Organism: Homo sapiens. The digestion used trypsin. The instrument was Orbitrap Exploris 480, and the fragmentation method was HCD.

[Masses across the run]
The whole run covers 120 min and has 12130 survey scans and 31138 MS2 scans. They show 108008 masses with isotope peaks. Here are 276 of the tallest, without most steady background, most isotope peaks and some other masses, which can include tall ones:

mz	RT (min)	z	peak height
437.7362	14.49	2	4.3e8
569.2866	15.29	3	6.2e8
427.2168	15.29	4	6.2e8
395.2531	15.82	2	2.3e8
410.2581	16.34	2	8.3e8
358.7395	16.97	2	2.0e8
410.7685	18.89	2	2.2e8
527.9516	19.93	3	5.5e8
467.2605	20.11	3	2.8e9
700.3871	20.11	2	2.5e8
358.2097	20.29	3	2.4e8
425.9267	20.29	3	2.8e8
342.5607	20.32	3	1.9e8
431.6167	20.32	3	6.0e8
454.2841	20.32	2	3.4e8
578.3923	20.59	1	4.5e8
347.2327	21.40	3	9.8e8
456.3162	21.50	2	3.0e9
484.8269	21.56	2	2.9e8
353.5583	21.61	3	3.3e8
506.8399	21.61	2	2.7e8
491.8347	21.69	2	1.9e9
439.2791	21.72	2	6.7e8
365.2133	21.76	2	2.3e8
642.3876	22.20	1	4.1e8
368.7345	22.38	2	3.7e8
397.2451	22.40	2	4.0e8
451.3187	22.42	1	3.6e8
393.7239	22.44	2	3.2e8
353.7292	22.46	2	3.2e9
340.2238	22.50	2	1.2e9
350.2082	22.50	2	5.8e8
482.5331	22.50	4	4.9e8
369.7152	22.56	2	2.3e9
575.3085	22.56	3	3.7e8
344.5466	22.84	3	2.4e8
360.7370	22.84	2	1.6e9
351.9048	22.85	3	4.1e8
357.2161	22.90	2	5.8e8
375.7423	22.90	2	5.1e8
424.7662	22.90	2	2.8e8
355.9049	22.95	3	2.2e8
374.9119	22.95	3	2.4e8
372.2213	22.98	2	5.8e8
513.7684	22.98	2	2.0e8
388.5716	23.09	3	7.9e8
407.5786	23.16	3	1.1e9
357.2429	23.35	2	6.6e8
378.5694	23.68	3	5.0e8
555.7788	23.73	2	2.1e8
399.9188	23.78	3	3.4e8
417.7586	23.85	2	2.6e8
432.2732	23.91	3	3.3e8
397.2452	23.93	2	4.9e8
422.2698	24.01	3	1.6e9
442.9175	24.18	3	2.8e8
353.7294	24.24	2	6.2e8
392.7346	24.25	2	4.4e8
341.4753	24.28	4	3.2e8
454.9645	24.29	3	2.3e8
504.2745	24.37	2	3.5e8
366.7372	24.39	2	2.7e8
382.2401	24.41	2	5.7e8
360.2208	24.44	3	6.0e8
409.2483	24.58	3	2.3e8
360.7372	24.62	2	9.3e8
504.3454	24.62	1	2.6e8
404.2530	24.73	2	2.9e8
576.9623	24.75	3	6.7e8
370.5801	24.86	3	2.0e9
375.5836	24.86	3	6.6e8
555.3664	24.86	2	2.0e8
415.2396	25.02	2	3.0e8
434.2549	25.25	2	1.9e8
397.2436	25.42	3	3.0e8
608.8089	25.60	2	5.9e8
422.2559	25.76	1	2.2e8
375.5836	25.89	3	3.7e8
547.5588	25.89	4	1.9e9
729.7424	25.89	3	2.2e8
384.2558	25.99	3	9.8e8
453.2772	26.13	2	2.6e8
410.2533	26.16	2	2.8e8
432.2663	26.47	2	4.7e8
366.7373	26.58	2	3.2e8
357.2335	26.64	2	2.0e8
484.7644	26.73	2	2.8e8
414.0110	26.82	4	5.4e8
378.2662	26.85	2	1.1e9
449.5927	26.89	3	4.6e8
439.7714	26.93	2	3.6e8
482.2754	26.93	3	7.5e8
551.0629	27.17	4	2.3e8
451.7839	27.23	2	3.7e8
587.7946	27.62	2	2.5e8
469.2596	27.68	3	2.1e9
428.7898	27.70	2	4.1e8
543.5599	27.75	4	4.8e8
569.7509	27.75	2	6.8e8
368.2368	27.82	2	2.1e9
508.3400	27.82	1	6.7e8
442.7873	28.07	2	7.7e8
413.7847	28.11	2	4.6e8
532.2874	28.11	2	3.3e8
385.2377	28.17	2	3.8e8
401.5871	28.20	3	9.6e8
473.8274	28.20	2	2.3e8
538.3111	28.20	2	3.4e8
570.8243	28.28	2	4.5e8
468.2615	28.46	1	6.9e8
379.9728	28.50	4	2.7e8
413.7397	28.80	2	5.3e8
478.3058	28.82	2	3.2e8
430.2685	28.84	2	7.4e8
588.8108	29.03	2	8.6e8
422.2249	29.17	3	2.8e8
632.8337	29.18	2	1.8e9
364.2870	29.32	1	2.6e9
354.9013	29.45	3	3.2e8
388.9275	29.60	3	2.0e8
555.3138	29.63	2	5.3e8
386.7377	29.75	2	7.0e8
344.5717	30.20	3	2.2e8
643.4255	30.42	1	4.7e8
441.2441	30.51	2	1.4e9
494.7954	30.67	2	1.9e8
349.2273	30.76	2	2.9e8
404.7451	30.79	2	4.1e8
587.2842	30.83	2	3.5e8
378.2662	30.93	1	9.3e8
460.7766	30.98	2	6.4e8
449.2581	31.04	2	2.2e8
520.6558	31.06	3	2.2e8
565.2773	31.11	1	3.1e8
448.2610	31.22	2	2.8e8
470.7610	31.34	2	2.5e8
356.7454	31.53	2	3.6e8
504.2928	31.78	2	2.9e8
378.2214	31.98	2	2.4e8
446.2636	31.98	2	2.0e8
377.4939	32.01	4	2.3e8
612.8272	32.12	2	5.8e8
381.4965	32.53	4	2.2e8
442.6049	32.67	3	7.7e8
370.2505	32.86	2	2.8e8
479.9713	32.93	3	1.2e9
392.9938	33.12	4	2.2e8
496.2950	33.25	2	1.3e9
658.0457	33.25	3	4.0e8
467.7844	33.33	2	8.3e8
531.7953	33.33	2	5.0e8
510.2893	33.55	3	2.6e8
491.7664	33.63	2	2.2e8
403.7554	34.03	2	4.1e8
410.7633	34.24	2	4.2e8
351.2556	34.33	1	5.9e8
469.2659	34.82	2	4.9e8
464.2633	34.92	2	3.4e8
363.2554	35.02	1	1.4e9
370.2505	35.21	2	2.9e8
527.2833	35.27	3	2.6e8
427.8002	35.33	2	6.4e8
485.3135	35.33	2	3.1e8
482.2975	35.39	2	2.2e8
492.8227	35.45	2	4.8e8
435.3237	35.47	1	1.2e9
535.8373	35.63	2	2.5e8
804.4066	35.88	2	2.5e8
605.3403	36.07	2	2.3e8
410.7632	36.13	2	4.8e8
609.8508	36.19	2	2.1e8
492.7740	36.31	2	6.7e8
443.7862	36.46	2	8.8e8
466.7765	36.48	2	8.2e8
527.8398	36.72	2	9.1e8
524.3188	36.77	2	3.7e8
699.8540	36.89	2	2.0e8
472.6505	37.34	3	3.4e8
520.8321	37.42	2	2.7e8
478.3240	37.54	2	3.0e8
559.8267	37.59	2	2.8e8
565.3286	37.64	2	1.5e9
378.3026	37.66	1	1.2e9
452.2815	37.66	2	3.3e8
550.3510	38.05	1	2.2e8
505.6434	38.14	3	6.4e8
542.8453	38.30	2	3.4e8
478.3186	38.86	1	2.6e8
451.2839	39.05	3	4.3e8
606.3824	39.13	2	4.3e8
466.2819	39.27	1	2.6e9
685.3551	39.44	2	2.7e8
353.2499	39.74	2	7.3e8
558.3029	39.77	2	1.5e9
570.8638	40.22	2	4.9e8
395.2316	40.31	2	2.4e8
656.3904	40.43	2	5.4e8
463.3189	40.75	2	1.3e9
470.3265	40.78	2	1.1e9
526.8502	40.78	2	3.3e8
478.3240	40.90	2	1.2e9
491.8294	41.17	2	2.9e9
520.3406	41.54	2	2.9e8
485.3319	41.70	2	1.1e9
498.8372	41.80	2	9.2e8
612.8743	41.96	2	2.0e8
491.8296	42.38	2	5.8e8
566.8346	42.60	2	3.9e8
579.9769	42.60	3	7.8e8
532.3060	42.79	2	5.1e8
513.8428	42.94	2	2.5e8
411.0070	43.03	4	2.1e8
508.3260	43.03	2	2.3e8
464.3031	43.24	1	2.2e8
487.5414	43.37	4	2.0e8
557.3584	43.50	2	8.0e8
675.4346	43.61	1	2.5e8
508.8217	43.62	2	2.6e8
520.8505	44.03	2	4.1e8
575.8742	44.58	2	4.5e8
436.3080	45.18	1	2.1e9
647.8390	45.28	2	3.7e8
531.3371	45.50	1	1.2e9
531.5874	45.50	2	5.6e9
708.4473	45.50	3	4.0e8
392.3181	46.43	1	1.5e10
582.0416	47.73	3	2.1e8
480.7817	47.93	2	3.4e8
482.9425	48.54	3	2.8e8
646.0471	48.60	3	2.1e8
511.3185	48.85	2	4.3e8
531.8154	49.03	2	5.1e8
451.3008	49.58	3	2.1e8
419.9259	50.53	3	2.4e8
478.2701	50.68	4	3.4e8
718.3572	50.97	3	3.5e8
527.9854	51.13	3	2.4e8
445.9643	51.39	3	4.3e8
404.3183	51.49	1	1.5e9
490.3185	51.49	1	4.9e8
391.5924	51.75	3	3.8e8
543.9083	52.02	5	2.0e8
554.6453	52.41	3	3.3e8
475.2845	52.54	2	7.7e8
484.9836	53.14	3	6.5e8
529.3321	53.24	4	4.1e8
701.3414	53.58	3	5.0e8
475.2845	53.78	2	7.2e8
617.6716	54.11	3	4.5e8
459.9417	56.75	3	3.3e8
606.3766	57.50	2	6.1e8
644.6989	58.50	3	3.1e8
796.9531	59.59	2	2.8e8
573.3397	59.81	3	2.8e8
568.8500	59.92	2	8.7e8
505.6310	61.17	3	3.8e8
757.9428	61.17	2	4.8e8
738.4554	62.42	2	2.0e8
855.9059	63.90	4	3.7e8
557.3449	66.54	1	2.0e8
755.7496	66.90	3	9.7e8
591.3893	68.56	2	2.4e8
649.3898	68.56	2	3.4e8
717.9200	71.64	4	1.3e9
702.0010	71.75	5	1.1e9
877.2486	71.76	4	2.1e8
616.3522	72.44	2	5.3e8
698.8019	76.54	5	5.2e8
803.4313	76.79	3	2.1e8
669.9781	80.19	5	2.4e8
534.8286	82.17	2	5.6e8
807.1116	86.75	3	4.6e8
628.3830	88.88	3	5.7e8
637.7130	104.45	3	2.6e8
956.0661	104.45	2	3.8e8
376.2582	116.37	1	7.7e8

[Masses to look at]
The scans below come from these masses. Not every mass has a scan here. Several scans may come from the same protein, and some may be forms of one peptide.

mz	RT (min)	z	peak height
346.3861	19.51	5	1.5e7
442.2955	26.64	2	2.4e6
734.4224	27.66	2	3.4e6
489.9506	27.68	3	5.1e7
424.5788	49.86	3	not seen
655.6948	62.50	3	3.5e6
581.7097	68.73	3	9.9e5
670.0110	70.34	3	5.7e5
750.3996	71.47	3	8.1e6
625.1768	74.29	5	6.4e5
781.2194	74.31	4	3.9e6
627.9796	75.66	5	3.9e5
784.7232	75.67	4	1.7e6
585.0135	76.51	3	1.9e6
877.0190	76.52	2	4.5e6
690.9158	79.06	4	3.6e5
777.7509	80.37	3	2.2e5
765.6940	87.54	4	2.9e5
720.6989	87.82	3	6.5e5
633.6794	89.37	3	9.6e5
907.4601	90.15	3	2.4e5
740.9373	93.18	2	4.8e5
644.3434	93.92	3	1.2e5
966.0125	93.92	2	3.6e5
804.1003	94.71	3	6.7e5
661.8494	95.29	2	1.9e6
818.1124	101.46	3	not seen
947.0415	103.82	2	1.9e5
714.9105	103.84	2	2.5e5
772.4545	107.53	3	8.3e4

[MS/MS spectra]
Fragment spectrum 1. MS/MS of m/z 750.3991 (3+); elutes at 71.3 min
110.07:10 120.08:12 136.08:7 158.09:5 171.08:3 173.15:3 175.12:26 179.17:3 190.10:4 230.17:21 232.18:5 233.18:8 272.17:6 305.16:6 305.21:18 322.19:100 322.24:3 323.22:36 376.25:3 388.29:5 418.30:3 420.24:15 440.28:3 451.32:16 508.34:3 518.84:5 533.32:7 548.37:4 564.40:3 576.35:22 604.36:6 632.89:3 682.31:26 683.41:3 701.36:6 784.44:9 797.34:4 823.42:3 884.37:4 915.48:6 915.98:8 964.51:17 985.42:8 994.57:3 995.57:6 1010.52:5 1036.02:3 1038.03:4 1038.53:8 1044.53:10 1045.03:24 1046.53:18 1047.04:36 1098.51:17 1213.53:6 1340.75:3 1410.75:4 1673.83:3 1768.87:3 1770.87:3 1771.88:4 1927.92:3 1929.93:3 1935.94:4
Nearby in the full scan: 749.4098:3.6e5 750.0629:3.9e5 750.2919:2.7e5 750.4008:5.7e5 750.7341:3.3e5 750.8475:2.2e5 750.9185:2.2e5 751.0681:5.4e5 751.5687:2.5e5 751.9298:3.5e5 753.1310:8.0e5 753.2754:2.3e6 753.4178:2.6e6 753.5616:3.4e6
Ranking: {"[+304.2071]-DLAK[+304.2071]DITSDTSGDFR": "99%"}
Ion assignments: 175.12: y1, 322.19: y2, 682.31: y6, 797.34: y7, 884.37: y8, 985.42: y9, 1098.51: y10, 1213.53: y11, 823.42: y12^2, 915.48: y14^2, 420.24: b1, 533.32: b2, 604.36: b3, 518.84: b4^2, 576.35: b5^2, 632.89: b6^2, 683.41: b7^2, 784.44: b9^2, 964.51: b13^2, 158.09: y1-NH3, 305.16: y2-NH3, 120.08: imm. F, 305.21: cleaved tag, 915.98: y14^2 isotope

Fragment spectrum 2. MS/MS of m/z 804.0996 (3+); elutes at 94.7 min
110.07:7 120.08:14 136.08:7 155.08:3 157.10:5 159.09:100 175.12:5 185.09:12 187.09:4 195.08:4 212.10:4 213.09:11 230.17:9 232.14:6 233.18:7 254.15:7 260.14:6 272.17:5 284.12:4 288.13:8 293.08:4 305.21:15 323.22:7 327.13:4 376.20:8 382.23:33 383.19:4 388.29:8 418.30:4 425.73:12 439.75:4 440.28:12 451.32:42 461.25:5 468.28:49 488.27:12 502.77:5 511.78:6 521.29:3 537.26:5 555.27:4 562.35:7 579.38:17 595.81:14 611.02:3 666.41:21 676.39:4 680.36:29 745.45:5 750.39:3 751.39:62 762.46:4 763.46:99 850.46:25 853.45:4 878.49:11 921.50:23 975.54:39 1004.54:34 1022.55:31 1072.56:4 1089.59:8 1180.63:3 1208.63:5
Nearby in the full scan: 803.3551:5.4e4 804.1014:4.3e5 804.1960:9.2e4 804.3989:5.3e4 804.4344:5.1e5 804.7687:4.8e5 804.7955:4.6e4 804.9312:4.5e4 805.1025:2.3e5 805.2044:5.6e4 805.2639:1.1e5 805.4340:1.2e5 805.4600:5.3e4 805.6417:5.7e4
Ranking: {"[+304.2071]-YPDAVATWLNPDPSQK[+304.2071]": "99%"}
Ion assignments: 451.32: y1, 579.38: y2, 666.41: y3, 763.46: y4, 382.23: y4^2, 878.49: y5, 439.75: y5^2, 975.54: y6, 488.27: y6^2, 1089.59: y7, 468.28: b1, 680.36: b3, 751.39: b4, 850.46: b5, 921.50: b6, 1022.55: b7, 1208.63: b8, 562.35: y2-NH3, 745.45: y4-H2O, 1072.56: y7-NH3, 1004.54: b7-H2O, 440.28: a1, 1180.63: a8, 157.10: int PS-CO, 185.09: int PS, 212.10: int NP, 213.09: int PD, 260.14: int TW-CO, 284.12: int PDA, 288.13: int TW, 327.13: int NPD, 383.19: int PDAV, 555.27: int PDAVAT, 136.08: imm. Y, 159.09: imm. W, 305.21: cleaved tag

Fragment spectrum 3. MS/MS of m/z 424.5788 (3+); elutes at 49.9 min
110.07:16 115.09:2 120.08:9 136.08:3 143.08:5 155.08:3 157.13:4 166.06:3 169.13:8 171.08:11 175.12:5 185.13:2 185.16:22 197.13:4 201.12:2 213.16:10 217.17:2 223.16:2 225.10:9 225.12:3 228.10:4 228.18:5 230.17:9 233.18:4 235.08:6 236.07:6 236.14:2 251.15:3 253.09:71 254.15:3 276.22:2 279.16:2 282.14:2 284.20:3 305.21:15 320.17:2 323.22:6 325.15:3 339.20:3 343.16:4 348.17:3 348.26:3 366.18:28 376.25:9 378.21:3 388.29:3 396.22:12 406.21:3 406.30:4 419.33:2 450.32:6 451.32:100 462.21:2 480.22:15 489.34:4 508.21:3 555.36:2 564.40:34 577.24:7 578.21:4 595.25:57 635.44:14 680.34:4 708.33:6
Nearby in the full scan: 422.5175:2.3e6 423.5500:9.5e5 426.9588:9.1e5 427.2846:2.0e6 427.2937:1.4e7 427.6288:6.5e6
Ranking: {"DHINDIIK[+304.2071]": "99%"}
Ion assignments: 451.32: y1, 564.40: y2, 253.09: b2, 366.18: b3, 480.22: b4, 595.25: b5, 708.33: b6, 235.08: b2-H2O, 348.17: b3-H2O, 462.21: b4-H2O, 577.24: b5-H2O, 578.21: b5-NH3, 225.10: a2, 680.34: a6, 223.16: int HI-CO, 251.15: int HI, 343.16: int IND, 110.07: imm. H, 305.21: cleaved tag

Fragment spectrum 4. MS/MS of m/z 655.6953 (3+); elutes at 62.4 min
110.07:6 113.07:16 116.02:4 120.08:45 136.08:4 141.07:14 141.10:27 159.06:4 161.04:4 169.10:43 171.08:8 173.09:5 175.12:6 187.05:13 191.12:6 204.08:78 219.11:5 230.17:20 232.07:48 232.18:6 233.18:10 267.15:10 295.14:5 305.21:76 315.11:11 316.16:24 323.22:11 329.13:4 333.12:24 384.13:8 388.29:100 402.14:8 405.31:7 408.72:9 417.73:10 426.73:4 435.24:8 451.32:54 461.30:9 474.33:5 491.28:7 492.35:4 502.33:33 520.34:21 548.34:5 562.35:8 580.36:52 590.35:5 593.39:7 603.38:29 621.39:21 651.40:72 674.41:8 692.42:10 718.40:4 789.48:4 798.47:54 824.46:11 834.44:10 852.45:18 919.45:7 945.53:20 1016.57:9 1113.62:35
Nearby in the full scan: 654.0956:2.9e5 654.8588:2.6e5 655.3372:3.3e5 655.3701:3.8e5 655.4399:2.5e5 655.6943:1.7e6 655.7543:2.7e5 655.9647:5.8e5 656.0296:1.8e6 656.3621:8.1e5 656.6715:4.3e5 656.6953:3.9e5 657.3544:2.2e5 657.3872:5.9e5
Ranking: {"C[+57.0215]ATSK[+304.2071]PAFFAEK[+304.2071]": "99%"}
Ion assignments: 451.32: y1, 580.36: y2, 651.40: y3, 798.47: y4, 945.53: y5, 1016.57: y6, 1113.62: y7, 232.07: b2, 333.12: b3, 852.45: b5, 426.73: b5^2, 562.35: y2-H2O, 315.11: b3-H2O, 402.14: b4-H2O, 834.44: b5-H2O, 417.73: b5-H2O^2, 204.08: a2, 824.46: a5, 141.10: int PA-CO, 169.10: int PA, 173.09: int AT, 191.12: int AF-CO, 219.11: int AF, 267.15: int FF-CO, 295.14: int FF, 316.16: int PAF, 492.35: int SK[+304.2071]-CO, 502.33: int SK[+304.2071]-H2O, 520.34: int SK[+304.2071], 603.38: int TSK[+304.2071]-H2O, 621.39: int TSK[+304.2071], 692.42: int ATSK[+304.2071], 120.08: imm. F, 305.21: cleaved tag

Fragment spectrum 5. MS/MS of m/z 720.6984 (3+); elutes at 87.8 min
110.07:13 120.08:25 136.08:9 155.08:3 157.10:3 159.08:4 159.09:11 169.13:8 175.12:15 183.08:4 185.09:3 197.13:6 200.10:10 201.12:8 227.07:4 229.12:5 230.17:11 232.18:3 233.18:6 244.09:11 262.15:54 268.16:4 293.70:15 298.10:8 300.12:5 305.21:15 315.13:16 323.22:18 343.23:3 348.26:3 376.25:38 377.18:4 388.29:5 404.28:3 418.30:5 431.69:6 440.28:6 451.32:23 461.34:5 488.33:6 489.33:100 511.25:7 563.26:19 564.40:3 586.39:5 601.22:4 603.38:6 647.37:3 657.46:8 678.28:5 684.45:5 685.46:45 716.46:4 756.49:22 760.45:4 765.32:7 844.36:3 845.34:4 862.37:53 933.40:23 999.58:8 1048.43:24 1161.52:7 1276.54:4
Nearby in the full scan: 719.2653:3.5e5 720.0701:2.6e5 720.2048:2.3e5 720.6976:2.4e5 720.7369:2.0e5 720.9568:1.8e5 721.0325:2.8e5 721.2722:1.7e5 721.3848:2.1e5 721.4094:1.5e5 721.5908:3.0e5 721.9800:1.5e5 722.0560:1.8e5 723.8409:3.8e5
Ranking: {"[+304.2071]-AIPVAQDLN[+0.9840]APSDWDSR": "99%"}
Ion assignments: 175.12: y1, 262.15: y2, 377.18: y3, 563.26: y4, 678.28: y5, 765.32: y6, 862.37: y7, 431.69: y7^2, 933.40: y8, 1048.43: y9, 1161.52: y10, 1276.54: y11, 376.25: b1, 489.33: b2, 586.39: b3, 685.46: b4, 756.49: b5, 999.58: b7, 844.36: y7-H2O, 845.34: y7-NH3, 348.26: a1, 461.34: a2, 657.46: a4, 157.10: int PS-CO, 169.13: int PV-CO, 185.09: int PS, 197.13: int PV, 200.10: int AQ, 201.12: int DL-CO, 229.12: int DL, 244.09: int QD, 268.16: int PVA, 300.12: int PSD, 315.13: int AQD, 511.25: int PVAQD, 601.22: int PSDWD, 159.09: imm. W, 305.21: cleaved tag

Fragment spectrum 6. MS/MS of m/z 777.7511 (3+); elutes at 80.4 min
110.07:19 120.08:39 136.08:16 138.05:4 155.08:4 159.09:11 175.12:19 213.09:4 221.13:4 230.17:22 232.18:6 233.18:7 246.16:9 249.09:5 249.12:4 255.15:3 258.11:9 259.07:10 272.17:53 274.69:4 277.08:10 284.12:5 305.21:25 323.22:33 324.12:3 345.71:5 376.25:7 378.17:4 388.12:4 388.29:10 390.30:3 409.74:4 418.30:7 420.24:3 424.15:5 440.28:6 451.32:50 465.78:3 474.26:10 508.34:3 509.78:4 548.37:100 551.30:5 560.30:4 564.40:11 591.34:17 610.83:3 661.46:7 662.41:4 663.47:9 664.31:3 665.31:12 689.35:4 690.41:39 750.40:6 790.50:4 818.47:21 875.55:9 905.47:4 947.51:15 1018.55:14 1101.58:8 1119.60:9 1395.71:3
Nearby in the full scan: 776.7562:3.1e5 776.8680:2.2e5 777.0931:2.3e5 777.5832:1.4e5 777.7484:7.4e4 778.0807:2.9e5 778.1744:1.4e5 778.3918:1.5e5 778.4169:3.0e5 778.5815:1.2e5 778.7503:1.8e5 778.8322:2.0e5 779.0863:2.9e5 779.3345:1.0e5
Ranking: {"[+304.2071]-ANTVQEATFQM[+15.9949]ELPK[+304.2071]": "99%"}
Ion assignments: 451.32: y1, 548.37: y2, 274.69: y2^2, 661.46: y3, 790.50: y4, 376.25: b1, 591.34: b3, 690.41: b4, 818.47: b5, 947.51: b6, 1018.55: b7, 1119.60: b8, 1101.58: b8-H2O, 662.41: a4, 221.13: int TF-CO, 249.09: int M[+15.9949]E-CO, 249.12: int TF, 258.11: int QE, 259.07: int M[+15.9949]E-H2O, 277.08: int M[+15.9949]E, 120.08: imm. F, 305.21: cleaved tag

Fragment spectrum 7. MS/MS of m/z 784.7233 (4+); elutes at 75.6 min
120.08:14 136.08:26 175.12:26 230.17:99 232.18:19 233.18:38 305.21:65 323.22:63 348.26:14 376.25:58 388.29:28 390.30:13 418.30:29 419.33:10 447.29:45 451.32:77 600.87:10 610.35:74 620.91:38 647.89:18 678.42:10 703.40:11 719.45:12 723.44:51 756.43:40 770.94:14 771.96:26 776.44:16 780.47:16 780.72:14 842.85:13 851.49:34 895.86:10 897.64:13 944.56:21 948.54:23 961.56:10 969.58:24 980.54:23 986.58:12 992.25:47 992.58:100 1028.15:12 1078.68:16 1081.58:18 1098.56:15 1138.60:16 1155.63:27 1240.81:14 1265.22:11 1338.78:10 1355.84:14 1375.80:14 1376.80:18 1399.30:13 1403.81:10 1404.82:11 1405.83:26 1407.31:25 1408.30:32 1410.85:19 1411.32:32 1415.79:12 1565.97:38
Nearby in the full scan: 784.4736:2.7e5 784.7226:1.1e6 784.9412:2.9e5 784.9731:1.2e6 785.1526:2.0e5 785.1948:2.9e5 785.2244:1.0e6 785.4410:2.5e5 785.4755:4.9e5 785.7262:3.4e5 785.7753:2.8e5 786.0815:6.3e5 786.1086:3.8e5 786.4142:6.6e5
Ranking: {"[+304.2071]-AAYLQETGK[+304.2071]PLDE[+14.0157]TLK[+304.2071]K[+304.2071]": "85%"}
Ion assignments: 451.32: y1, 1240.81: y5, 620.91: y5^2, 1355.84: y6, 678.42: y6^2, 1565.97: y8, 1028.15: y10^2, 1078.68: y11^2, 719.45: y11^3, 842.85: y14^3, 376.25: b1, 447.29: b2, 610.35: b3, 723.44: b4, 851.49: b5, 980.54: b6, 1081.58: b7, 1138.60: b8, 948.54: b12^2, 895.86: b16^3, 348.26: a1, 780.47: parent-NH3^4, 136.08: imm. Y, 305.21: cleaved tag, 780.72: parent-NH3^4 isotope

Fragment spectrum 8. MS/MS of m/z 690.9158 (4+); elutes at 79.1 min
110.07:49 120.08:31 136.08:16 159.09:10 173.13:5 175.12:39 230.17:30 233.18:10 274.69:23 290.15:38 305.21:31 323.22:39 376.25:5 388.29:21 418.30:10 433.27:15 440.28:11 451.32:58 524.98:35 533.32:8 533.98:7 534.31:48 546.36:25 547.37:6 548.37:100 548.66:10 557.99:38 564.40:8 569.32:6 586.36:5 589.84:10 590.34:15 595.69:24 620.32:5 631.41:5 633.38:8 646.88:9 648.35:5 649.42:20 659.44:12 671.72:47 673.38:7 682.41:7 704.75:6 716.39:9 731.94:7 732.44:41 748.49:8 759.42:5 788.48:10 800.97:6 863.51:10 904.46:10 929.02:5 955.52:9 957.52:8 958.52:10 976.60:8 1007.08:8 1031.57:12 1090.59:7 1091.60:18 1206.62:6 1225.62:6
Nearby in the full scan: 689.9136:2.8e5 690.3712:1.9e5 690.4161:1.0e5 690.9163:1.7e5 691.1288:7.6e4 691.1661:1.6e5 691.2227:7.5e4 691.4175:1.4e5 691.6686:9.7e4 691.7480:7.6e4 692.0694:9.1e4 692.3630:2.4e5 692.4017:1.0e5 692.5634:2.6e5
Ranking: {"[+304.2071]-QIIEQDK[+304.2071]HALLDVTPK[+304.2071]": "99%"}
Ion assignments: 451.32: y1, 548.37: y2, 274.69: y2^2, 649.42: y3, 748.49: y4, 863.51: y5, 976.60: y6, 433.27: b1, 546.36: b2, 659.44: b3, 788.48: b4, 1031.57: b6, 732.44: b7^2, 800.97: b8^2, 534.31: b8^3, 557.99: b9^3, 595.69: b10^3, 633.38: b11^3, 1007.08: b12^2, 671.72: b12^3, 704.75: b13^3, 631.41: y3-H2O, 110.07: imm. H, 305.21: cleaved tag

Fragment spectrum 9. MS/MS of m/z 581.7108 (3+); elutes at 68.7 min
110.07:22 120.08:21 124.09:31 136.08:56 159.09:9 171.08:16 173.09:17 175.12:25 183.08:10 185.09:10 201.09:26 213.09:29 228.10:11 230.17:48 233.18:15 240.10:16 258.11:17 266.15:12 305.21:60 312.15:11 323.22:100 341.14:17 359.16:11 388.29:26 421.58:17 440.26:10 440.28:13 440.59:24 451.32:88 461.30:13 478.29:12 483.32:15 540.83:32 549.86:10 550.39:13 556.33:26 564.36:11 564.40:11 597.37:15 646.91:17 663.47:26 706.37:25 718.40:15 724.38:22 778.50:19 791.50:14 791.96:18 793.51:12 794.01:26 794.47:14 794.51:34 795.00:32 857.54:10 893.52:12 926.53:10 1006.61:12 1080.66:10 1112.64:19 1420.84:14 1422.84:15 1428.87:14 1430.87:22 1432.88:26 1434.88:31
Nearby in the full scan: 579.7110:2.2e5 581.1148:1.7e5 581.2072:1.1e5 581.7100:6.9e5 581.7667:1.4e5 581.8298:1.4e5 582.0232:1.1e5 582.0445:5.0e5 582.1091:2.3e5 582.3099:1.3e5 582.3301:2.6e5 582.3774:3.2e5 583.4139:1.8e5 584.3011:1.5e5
Ranking: {"[+304.2071]-K[+304.2071]LN[+0.9840]DLVK[+304.2071]": "95%"}
Ion assignments: 451.32: y1, 550.39: y2, 663.47: y3, 778.50: y4, 893.52: y5, 1006.61: y6, 483.32: b3^2, 1080.66: b4, 540.83: b4^2, 597.37: b5^2, 646.91: b6^2, 305.21: cleaved tag

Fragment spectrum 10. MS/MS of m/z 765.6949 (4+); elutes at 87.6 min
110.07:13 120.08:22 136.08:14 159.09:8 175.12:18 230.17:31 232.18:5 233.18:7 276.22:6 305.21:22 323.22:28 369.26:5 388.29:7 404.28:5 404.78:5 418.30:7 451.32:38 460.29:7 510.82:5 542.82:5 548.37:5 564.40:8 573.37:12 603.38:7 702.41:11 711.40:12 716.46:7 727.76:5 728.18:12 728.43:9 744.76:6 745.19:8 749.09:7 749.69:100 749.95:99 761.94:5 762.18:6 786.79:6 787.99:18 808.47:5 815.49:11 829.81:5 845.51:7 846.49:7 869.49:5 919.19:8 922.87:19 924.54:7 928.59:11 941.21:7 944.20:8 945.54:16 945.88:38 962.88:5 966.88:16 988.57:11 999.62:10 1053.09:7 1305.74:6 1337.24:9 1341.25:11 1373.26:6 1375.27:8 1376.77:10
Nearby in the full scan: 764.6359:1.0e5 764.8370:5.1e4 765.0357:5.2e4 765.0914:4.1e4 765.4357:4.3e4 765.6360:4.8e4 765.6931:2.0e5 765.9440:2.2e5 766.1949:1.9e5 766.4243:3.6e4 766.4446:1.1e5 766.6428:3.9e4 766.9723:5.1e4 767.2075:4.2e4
Ranking: {"[+304.2071]-K[+304.2071]AM[+15.9949]EGAGTDE[+14.0157]K[+304.2071]ALIEILATR": "85%", "[+304.2071]-K[+304.2071]AM[+15.9949]EGAGTD[+14.0157]EK[+304.2071]ALIEILATR": "5%"}
Too few site-determining ions to place the modification firmly.
Ion assignments under the best match: 175.12: y1, 460.29: y4, 573.37: y5, 702.41: y6, 815.49: y7, 928.59: y8, 999.62: y9, 716.46: y10^2, 787.99: y11^2, 845.51: y12^2, 924.54: y14^2, 988.57: y16^2, 1053.09: y17^2, 369.26: b1^2, 404.78: b2^2, 542.82: b4^2, 711.40: b12^3, 749.09: b13^3, 786.79: b14^3, 829.81: b15^3, 749.69: parent-CH4SO^4, 305.21: cleaved tag, 749.95: parent-CH4SO^4 isotope

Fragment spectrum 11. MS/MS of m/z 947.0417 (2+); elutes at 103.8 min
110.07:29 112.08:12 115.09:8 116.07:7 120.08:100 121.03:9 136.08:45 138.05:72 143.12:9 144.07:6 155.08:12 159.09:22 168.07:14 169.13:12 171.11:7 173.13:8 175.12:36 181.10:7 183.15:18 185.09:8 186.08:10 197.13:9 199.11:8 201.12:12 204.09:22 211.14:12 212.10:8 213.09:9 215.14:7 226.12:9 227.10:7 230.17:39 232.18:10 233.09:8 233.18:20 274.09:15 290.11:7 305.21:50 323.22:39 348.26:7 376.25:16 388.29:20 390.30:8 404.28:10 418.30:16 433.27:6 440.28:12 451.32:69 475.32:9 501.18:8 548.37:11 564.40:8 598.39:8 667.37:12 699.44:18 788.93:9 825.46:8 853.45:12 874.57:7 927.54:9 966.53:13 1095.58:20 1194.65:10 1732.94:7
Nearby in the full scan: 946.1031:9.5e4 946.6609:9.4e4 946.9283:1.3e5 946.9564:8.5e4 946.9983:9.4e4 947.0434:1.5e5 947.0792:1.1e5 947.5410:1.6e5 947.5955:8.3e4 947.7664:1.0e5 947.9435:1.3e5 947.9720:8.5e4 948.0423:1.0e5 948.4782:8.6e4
Ranking: {"[+304.2071]-AGFSWIEVTFK[+304.2071]": "99%"}
Ion assignments: 451.32: y1, 598.39: y2, 699.44: y3, 927.54: y5, 376.25: b1, 433.27: b2, 667.37: b4, 853.45: b5, 966.53: b6, 1095.58: b7, 1194.65: b8, 348.26: a1, 825.46: a5, 120.08: imm. F, 159.09: imm. W, 305.21: cleaved tag

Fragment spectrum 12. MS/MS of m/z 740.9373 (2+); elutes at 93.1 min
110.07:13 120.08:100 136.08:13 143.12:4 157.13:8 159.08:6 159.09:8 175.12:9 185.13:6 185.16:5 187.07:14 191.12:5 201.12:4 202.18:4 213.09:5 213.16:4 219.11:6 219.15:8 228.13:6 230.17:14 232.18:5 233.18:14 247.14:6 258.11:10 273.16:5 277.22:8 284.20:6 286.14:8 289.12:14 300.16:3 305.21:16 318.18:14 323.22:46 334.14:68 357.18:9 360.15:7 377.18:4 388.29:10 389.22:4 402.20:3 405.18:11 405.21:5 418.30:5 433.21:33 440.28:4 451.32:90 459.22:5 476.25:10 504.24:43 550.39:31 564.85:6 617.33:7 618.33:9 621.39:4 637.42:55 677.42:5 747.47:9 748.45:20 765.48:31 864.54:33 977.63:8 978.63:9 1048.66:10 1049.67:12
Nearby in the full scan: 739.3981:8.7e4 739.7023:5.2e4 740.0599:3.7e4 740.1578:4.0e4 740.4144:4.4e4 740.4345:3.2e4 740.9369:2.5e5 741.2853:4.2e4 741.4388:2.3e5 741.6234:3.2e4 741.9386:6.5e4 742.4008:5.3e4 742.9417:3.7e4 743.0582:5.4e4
Ranking: {"DAFVAIVQSVK[+304.2071]": "99%"}
Ion assignments: 451.32: y1, 550.39: y2, 637.42: y3, 765.48: y4, 864.54: y5, 977.63: y6, 1048.66: y7, 187.07: b2, 334.14: b3, 433.21: b4, 504.24: b5, 617.33: b6, 747.47: y4-H2O, 748.45: y4-NH3, 159.08: a2, 405.21: a4, 476.25: a5, 157.13: int AI-CO, 185.13: int AI, 185.16: int IV-CO, 191.12: int AF-CO, 213.16: int IV, 219.11: int AF, 219.15: int FV-CO, 228.13: int VQ, 247.14: int FV, 284.20: int VAI, 318.18: int AFV, 389.22: int AFVA, 120.08: imm. F, 305.21: cleaved tag, 978.63: y6 isotope, 1049.67: y7 isotope

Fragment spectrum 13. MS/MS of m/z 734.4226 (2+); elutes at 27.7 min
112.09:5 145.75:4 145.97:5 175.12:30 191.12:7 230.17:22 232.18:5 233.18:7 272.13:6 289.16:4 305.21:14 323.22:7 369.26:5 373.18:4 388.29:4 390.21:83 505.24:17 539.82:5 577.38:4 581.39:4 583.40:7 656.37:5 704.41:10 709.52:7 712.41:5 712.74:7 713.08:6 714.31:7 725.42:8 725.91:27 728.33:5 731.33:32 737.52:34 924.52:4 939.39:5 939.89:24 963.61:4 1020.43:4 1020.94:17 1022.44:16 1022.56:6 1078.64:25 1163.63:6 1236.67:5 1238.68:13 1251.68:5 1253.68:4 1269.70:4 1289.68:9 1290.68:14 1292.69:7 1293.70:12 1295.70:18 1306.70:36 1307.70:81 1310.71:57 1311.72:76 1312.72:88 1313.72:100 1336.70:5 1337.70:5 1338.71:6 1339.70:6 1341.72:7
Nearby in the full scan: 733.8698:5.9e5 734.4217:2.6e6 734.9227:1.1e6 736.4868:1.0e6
Ranking: {"[+304.2071]-K[+304.2071]PEDTNR": "95%"}
Ion assignments: 175.12: y1, 289.16: y2, 390.21: y3, 505.24: y4, 731.33: y6, 737.52: b1, 963.61: b3, 1078.64: b4, 539.82: b4^2, 272.13: y2-NH3, 373.18: y3-NH3, 714.31: y6-NH3, 709.52: a1, 725.42: parent-H2O^2, 725.91: parent-NH3^2, 112.09: imm. R-NH3, 305.21: cleaved tag

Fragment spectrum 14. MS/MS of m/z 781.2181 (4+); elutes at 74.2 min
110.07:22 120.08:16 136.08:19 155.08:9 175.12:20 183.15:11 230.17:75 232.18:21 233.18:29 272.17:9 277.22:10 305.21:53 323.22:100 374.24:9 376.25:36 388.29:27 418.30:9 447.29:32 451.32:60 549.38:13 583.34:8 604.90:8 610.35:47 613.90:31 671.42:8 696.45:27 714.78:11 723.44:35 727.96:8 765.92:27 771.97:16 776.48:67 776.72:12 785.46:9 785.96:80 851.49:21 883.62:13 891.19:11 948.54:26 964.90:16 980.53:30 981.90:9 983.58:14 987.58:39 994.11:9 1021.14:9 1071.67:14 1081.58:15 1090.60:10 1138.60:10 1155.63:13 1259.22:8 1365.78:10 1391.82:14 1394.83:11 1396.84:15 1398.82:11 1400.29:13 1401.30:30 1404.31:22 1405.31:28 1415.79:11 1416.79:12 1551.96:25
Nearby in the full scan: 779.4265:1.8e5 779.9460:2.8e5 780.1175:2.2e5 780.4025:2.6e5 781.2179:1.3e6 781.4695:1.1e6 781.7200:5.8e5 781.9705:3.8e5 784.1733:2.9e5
Compared with scan 7, this peptide measures about 14.02 Da lighter. Recurring here: scan 7's b3, b4, b5, b6, b7, b8, b12^2 and y1. Shifted by that mass, divided by the ion's charge: scan 7's b16^3 to 891.19, y5^2 to 613.90, y6^2 to 671.42, y8 to 1551.96, y10^2 to 1021.14.
Ranking: {"[+304.2071]-AAYLQETGK[+304.2071]PLDETLK[+304.2071]K[+304.2071]": "99%"}
Ion assignments: 451.32: y1, 883.62: y2, 549.38: y4^2, 613.90: y5^2, 671.42: y6^2, 727.96: y7^2, 1551.96: y8, 776.48: y8^2, 1021.14: y10^2, 1071.67: y11^2, 714.78: y11^3, 376.25: b1, 447.29: b2, 610.35: b3, 723.44: b4, 851.49: b5, 980.53: b6, 1081.58: b7, 1138.60: b8, 785.96: b9^2, 948.54: b12^2, 891.19: b16^3, 604.90: y5-H2O^2, 776.72: parent-H2O^4, 136.08: imm. Y, 305.21: cleaved tag

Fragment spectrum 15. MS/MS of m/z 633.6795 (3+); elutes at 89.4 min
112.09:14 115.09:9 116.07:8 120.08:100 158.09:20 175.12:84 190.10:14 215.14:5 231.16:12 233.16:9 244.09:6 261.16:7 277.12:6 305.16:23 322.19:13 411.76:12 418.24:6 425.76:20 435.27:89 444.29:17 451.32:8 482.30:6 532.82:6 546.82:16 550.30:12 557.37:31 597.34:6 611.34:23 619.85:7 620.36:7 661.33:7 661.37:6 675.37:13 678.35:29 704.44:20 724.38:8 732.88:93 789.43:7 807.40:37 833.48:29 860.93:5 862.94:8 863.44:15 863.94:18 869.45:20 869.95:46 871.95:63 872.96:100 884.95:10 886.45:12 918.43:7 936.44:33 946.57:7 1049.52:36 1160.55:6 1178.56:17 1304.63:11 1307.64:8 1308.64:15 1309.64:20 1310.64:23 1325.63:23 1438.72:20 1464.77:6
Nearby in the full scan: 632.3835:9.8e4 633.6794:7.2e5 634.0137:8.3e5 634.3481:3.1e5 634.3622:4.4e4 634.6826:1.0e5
Ranking: {"[+304.2071]-RLFELEEQDLFR": "99%"}
Ion assignments: 175.12: y1, 322.19: y2, 435.27: y3, 550.30: y4, 678.35: y5, 807.40: y6, 936.44: y7, 1049.52: y8, 1178.56: y9, 1325.63: y10, 1438.72: y11, 231.16: b1^2, 425.76: b4^2, 482.30: b5^2, 546.82: b6^2, 611.34: b7^2, 675.37: b8^2, 1464.77: b9, 732.88: b9^2, 789.43: b10^2, 158.09: y1-NH3, 305.16: y2-NH3, 418.24: y3-NH3, 661.33: y5-NH3, 918.43: y7-H2O, 1160.55: y9-H2O, 557.37: b2-NH3, 704.44: b3-NH3, 833.48: b4-NH3, 946.57: b5-NH3, 724.38: b9-NH3^2, 233.16: int LF-CO, 244.09: int QD, 261.16: int LF, 277.12: int FE, 112.09: imm. R-NH3, 120.08: imm. F

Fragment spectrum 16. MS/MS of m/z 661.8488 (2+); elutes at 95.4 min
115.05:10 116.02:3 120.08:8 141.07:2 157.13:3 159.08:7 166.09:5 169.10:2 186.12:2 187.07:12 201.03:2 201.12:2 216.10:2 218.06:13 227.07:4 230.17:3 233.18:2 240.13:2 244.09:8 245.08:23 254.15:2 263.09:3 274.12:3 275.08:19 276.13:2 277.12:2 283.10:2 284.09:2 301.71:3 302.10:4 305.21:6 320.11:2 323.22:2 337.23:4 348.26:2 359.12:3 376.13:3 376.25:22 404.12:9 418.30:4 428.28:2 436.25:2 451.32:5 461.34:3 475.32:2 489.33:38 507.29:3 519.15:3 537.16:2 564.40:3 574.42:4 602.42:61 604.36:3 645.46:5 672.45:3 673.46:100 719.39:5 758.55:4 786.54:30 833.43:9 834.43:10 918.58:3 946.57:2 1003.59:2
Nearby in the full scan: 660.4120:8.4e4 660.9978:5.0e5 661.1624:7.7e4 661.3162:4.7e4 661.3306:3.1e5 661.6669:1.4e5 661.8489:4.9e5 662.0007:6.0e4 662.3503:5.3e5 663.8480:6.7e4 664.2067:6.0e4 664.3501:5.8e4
Ranking: {"[+304.2071]-ALLALC[+57.0215]GGED": "99%"}
Ion assignments: 263.09: y2, 320.11: y3, 537.16: y5, 376.25: b1, 489.33: b2, 602.42: b3, 673.46: b4, 786.54: b5, 946.57: b6, 1003.59: b7, 245.08: y2-H2O, 302.10: y3-H2O, 359.12: y4-H2O, 519.15: y5-H2O, 348.26: a1, 461.34: a2, 574.42: a3, 645.46: a4, 758.55: a5, 918.58: a6, 115.05: int GG, 159.08: int GE-CO, 187.07: int GE, 218.06: int C[+57.0215]G, 244.09: int GGE, 274.12: int LC[+57.0215], 275.08: int C[+57.0215]GG, 404.12: int C[+57.0215]GGE, 305.21: cleaved tag

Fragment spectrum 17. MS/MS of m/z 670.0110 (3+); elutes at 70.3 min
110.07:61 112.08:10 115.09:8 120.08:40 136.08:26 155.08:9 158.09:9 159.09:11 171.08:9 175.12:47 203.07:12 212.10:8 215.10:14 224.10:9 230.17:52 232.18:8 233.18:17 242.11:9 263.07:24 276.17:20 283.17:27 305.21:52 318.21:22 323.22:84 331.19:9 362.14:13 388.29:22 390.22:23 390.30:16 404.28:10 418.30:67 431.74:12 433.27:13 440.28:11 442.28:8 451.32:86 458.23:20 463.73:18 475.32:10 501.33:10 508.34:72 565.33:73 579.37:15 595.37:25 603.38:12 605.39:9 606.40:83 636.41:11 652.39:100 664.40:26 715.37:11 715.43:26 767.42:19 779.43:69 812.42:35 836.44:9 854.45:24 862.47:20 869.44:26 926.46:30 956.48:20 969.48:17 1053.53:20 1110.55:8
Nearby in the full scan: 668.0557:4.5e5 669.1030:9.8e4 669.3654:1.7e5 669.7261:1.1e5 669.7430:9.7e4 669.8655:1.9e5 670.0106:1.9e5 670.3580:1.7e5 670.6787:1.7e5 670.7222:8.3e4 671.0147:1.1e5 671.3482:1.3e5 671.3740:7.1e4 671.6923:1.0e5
Ranking: {"[+304.2071]-IM[+15.9949]VDM[+15.9949]LDSDGSGK[+304.2071]": "99%"}
Ion assignments: 451.32: y1, 508.34: y2, 595.37: y3, 652.39: y4, 767.42: y5, 854.45: y6, 969.48: y7, 418.30: b1, 565.33: b2, 664.40: b3, 779.43: b4, 926.46: b5, 836.44: y6-H2O, 501.33: b2-CH4SO, 715.43: b4-CH4SO, 862.47: b5-CH4SO, 390.30: a1, 636.41: a3, 362.14: int M[+15.9949]VD, 305.21: cleaved tag

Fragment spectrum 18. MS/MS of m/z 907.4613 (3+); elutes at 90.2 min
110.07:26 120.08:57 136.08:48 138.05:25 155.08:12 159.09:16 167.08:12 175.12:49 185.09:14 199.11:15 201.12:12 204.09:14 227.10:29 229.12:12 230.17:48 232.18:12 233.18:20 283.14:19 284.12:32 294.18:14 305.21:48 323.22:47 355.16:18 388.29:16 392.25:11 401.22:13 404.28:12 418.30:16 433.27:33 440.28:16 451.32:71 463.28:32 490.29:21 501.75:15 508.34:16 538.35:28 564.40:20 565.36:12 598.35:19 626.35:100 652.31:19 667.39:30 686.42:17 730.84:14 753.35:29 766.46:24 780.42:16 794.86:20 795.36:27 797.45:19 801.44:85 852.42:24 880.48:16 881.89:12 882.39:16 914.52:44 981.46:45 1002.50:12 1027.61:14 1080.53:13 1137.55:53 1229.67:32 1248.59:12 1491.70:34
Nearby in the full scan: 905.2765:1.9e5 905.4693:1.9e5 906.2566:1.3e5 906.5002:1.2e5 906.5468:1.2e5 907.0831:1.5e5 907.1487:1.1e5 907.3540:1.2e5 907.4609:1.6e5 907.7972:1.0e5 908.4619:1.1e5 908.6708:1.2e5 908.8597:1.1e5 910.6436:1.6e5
Ranking: {"[+304.2071]-QGPVN[+0.9840]LLSDPEQGVEVTGQYER": "99%"}
Ion assignments: 175.12: y1, 652.31: y5, 753.35: y6, 852.42: y7, 981.46: y8, 1080.53: y9, 1137.55: y10, 1491.70: y13, 433.27: b1, 490.29: b2, 686.42: b4, 801.44: b5, 914.52: b6, 1027.61: b7, 1229.67: b9, 1248.59: y11-NH3, 794.86: y14-H2O^2, 355.16: int PEQ, 136.08: imm. Y, 305.21: cleaved tag, 795.36: y14-H2O^2 isotope

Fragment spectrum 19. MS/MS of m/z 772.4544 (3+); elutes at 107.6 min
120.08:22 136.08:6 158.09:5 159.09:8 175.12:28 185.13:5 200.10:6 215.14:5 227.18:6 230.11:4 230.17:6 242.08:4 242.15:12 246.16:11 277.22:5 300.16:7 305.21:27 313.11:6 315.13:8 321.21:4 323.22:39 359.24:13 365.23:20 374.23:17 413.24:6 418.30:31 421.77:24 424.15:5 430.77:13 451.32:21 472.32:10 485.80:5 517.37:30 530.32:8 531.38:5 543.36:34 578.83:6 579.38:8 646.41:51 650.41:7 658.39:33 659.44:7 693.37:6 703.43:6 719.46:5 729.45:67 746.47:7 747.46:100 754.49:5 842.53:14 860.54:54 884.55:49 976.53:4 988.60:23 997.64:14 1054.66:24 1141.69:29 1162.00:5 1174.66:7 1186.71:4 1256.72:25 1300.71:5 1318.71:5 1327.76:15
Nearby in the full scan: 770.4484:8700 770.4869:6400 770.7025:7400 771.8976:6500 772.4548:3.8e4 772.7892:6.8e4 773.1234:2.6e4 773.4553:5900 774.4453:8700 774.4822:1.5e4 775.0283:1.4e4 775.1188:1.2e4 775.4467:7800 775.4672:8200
Ranking: {"[+304.2071]-LVETLQADSGLLLDALLAR": "99%"}
Ion assignments: 175.12: y1, 246.16: y2, 359.24: y3, 472.32: y4, 543.36: y5, 658.39: y6, 884.55: y8, 997.64: y9, 1054.66: y10, 1141.69: y11, 1256.72: y12, 1327.76: y13, 418.30: b1, 517.37: b2, 646.41: b3, 747.46: b4, 860.54: b5, 988.60: b6, 1174.66: b8, 1318.71: b10, 158.09: y1-NH3, 729.45: b4-H2O, 842.53: b5-H2O, 1300.71: b10-H2O, 719.46: a4, 185.13: int AL, 200.10: int QA, 215.14: int TL, 227.18: int LL, 242.15: int LQ, 300.16: int LDA, 315.13: int QAD, 413.24: int LLDA, 305.21: cleaved tag

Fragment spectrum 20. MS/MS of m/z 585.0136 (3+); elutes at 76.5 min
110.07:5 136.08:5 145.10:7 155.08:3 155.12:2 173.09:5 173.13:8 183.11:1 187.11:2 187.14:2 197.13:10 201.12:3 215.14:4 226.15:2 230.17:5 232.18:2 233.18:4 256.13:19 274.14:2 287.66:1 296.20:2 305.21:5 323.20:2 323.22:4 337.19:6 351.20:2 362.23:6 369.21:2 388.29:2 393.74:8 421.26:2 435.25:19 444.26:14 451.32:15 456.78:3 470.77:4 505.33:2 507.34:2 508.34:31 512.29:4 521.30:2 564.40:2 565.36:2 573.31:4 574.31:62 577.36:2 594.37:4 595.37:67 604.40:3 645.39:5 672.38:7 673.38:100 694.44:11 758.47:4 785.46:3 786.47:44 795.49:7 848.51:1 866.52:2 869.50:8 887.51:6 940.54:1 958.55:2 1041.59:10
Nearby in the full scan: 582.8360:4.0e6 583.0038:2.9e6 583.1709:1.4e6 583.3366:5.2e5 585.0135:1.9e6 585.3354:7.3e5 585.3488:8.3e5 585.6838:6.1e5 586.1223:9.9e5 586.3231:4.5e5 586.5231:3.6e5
Ranking: {"[+304.2071]-GPDVLTATVSGK[+304.2071]": "99%"}
Ion assignments: 451.32: y1, 508.34: y2, 595.37: y3, 694.44: y4, 795.49: y5, 866.52: y6, 362.23: b1, 574.31: b3, 673.38: b4, 786.47: b5, 887.51: b6, 958.55: b7, 577.36: y3-H2O, 848.51: y6-H2O, 869.50: b6-H2O, 940.54: b7-H2O, 1041.59: b8-H2O, 645.39: a4, 758.47: a5, 145.10: int TA-CO, 155.08: int TA-H2O, 173.09: int TA, 173.13: int TV-CO, 183.11: int TV-H2O, 187.11: int VS, 187.14: int LT-CO, 197.13: int LT-H2O, 201.12: int TV, 215.14: int LT, 256.13: int TAT-H2O, 274.14: int TAT, 305.21: cleaved tag

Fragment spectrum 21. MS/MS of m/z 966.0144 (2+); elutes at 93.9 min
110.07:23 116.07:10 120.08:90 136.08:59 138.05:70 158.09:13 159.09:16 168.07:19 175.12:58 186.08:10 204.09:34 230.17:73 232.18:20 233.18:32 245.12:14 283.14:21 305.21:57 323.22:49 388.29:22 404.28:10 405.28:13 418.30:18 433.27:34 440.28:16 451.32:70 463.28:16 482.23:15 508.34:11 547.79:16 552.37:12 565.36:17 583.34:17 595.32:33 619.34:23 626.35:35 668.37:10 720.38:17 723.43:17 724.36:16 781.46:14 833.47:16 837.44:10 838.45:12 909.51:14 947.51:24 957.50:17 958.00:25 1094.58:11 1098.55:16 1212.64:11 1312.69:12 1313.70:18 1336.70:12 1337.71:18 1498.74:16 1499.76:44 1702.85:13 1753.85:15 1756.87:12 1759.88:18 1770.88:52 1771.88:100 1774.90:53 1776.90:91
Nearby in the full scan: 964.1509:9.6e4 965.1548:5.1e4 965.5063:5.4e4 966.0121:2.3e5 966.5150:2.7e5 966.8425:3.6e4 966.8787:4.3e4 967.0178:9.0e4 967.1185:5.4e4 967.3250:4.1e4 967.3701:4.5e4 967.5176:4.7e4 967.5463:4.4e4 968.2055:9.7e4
Ranking: {"[+304.2071]-QGETLNFLEIGYSR": "99%"}
Ion assignments: 175.12: y1, 482.23: y4, 595.32: y5, 724.36: y6, 837.44: y7, 1098.55: y9, 1312.69: y11, 1498.74: y13, 433.27: b1, 619.34: b3, 720.38: b4, 833.47: b5, 947.51: b6, 1094.58: b7, 1336.70: b9, 158.09: y1-NH3, 245.12: y2-NH3, 405.28: a1, 957.50: parent-NH3^2, 120.08: imm. F, 136.08: imm. Y, 305.21: cleaved tag, 958.00: parent-NH3^2 isotope, 1313.70: y11 isotope, 1337.71: b9 isotope

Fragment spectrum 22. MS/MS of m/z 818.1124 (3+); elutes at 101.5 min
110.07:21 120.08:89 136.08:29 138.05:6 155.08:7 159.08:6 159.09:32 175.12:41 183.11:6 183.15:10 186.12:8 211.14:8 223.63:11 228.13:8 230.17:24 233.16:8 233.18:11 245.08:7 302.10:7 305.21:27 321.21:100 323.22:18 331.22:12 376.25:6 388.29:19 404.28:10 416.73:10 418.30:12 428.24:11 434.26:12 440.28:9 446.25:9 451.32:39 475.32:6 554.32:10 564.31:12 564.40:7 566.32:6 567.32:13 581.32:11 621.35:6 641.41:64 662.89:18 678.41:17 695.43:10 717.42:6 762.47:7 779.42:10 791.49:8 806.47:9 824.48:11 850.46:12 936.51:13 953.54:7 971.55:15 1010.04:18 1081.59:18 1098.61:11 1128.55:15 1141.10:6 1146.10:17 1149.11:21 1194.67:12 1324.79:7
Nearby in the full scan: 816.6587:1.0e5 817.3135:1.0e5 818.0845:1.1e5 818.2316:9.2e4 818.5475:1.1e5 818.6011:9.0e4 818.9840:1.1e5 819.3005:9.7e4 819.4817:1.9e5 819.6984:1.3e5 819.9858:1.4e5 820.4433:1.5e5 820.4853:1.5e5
Ranking: {"[+304.2071]-EFPTAYDLLGAFQPGRPLR": "90%"}
Ion assignments: 175.12: y1, 695.43: y6, 1098.61: y10, 1324.79: y12, 662.89: y12^2, 936.51: y17^2, 1010.04: y18^2, 434.26: b1, 581.32: b2, 779.42: b4, 850.46: b5, 1128.55: b7, 678.41: y6-NH3, 806.47: y7-NH3, 953.54: y8-NH3, 1081.59: y10-NH3, 1194.67: y11-NH3, 120.08: imm. F, 136.08: imm. Y, 305.21: cleaved tag

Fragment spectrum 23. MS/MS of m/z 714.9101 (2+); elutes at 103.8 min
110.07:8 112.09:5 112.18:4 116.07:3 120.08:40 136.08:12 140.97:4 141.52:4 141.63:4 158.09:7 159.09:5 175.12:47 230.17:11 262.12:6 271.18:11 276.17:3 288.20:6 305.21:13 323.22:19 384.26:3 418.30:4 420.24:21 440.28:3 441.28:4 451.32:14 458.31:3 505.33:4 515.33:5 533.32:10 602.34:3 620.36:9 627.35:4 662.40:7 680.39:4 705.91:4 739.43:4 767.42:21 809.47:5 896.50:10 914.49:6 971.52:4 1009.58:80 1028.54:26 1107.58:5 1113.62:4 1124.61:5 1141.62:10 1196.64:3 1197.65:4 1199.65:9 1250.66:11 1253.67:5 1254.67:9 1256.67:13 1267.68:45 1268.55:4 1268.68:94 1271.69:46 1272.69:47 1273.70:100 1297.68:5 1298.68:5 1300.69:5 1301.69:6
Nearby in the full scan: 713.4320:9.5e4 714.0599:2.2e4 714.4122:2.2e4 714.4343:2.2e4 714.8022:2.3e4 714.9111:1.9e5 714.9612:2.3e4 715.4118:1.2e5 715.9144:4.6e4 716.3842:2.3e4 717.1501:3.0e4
Ranking: {"[+304.2071]-DLSFFGGLLR": "99%"}
Ion assignments: 175.12: y1, 288.20: y2, 458.31: y4, 515.33: y5, 662.40: y6, 809.47: y7, 896.50: y8, 1009.58: y9, 420.24: b1, 533.32: b2, 620.36: b3, 767.42: b4, 914.49: b5, 971.52: b6, 1028.54: b7, 1141.62: b8, 158.09: y1-NH3, 271.18: y2-NH3, 384.26: y3-NH3, 441.28: y4-NH3, 602.34: b3-H2O, 505.33: a2, 739.43: a4, 1113.62: a8, 705.91: parent-H2O^2, 262.12: int FGG, 112.09: imm. R-NH3, 120.08: imm. F, 305.21: cleaved tag

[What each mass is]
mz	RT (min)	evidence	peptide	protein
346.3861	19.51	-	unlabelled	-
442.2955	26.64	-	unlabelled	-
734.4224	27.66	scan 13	[+304.2071]-K[+304.2071]PEDTNR	ILK
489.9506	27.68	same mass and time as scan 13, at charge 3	[+304.2071]-K[+304.2071]PEDTNR	ILK
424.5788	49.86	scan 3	DHINDIIK[+304.2071]	IQGAP1
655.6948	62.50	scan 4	C[+57.0215]ATSK[+304.2071]PAFFAEK[+304.2071]	ANXA1
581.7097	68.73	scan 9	[+304.2071]-K[+304.2071]LN[+0.9840]DLVK[+304.2071]	EHD2
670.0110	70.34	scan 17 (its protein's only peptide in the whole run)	[+304.2071]-IM[+15.9949]VDM[+15.9949]LDSDGSGK[+304.2071]	CAPN2 (rests on one peptide)
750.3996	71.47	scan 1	[+304.2071]-DLAK[+304.2071]DITSDTSGDFR	ANXA1
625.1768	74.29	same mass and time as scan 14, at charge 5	[+304.2071]-AAYLQETGK[+304.2071]PLDETLK[+304.2071]K[+304.2071]	ANXA1
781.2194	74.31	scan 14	[+304.2071]-AAYLQETGK[+304.2071]PLDETLK[+304.2071]K[+304.2071]	ANXA1
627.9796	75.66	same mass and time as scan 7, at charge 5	[+304.2071]-AAYLQETGK[+304.2071]PLDE[+14.0157]TLK[+304.2071]K[+304.2071]	ANXA1
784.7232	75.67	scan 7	[+304.2071]-AAYLQETGK[+304.2071]PLDE[+14.0157]TLK[+304.2071]K[+304.2071]	ANXA1
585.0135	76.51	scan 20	[+304.2071]-GPDVLTATVSGK[+304.2071]	ITIH4
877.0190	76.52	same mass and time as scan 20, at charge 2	[+304.2071]-GPDVLTATVSGK[+304.2071]	ITIH4
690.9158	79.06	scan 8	[+304.2071]-QIIEQDK[+304.2071]HALLDVTPK[+304.2071]	TJP2
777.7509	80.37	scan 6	[+304.2071]-ANTVQEATFQM[+15.9949]ELPK[+304.2071]	ITIH4
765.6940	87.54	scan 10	[+304.2071]-K[+304.2071]AM[+15.9949]EGAGTDE[+14.0157]K[+304.2071]ALIEILATR (site uncertain)	ANXA6
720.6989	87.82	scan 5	[+304.2071]-AIPVAQDLN[+0.9840]APSDWDSR	SPP1
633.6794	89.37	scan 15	[+304.2071]-RLFELEEQDLFR	EHD2
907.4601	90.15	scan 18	[+304.2071]-QGPVN[+0.9840]LLSDPEQGVEVTGQYER	ITIH4
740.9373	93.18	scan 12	DAFVAIVQSVK[+304.2071]	ANXA6
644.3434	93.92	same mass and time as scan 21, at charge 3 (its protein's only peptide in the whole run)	[+304.2071]-QGETLNFLEIGYSR	ECM1 (rests on one peptide)
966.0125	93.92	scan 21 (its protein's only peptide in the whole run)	[+304.2071]-QGETLNFLEIGYSR	ECM1 (rests on one peptide)
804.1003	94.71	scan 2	[+304.2071]-YPDAVATWLNPDPSQK[+304.2071]	SPP1
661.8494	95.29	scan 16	[+304.2071]-ALLALC[+57.0215]GGED	ANXA6
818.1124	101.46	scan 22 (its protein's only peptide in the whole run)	[+304.2071]-EFPTAYDLLGAFQPGRPLR	THEMIS2 (rests on one peptide)
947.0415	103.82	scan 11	[+304.2071]-AGFSWIEVTFK[+304.2071]	ITIH4
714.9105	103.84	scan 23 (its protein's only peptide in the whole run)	[+304.2071]-DLSFFGGLLR	P3H1 (rests on one peptide)
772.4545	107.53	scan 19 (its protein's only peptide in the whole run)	[+304.2071]-LVETLQADSGLLLDALLAR	NOL3 (rests on one peptide)

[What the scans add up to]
- Scans 1, 4, 7 and 14: 3 peptides of Annexin A1 (ANXA1, P04083). These scans cover residues 82-98, 163-177 and 270-281 of its 346 residues.
- Scans 2 and 5: 2 peptides of Osteopontin (SPP1, P10451). These scans cover residues 36-51 and 204-220 of its 314 residues.
- Scans 6, 11, 18 and 20: 4 peptides of Inter-alpha-trypsin inhibitor heavy chain H4 (ITIH4, Q14624). These scans cover residues 61-75, 501-512, 754-775 and 778-788 of its 930 residues.
- Scans 9 and 15: 2 peptides of EH domain-containing protein 2 (EHD2, Q9NZN4). These scans cover residues 269-280 and 293-299 of its 543 residues.
- Scans 10, 12 and 16: 3 peptides of Annexin A6 (ANXA6, P08133). These scans cover residues 446-465, 588-598 and 664-673 of its 673 residues.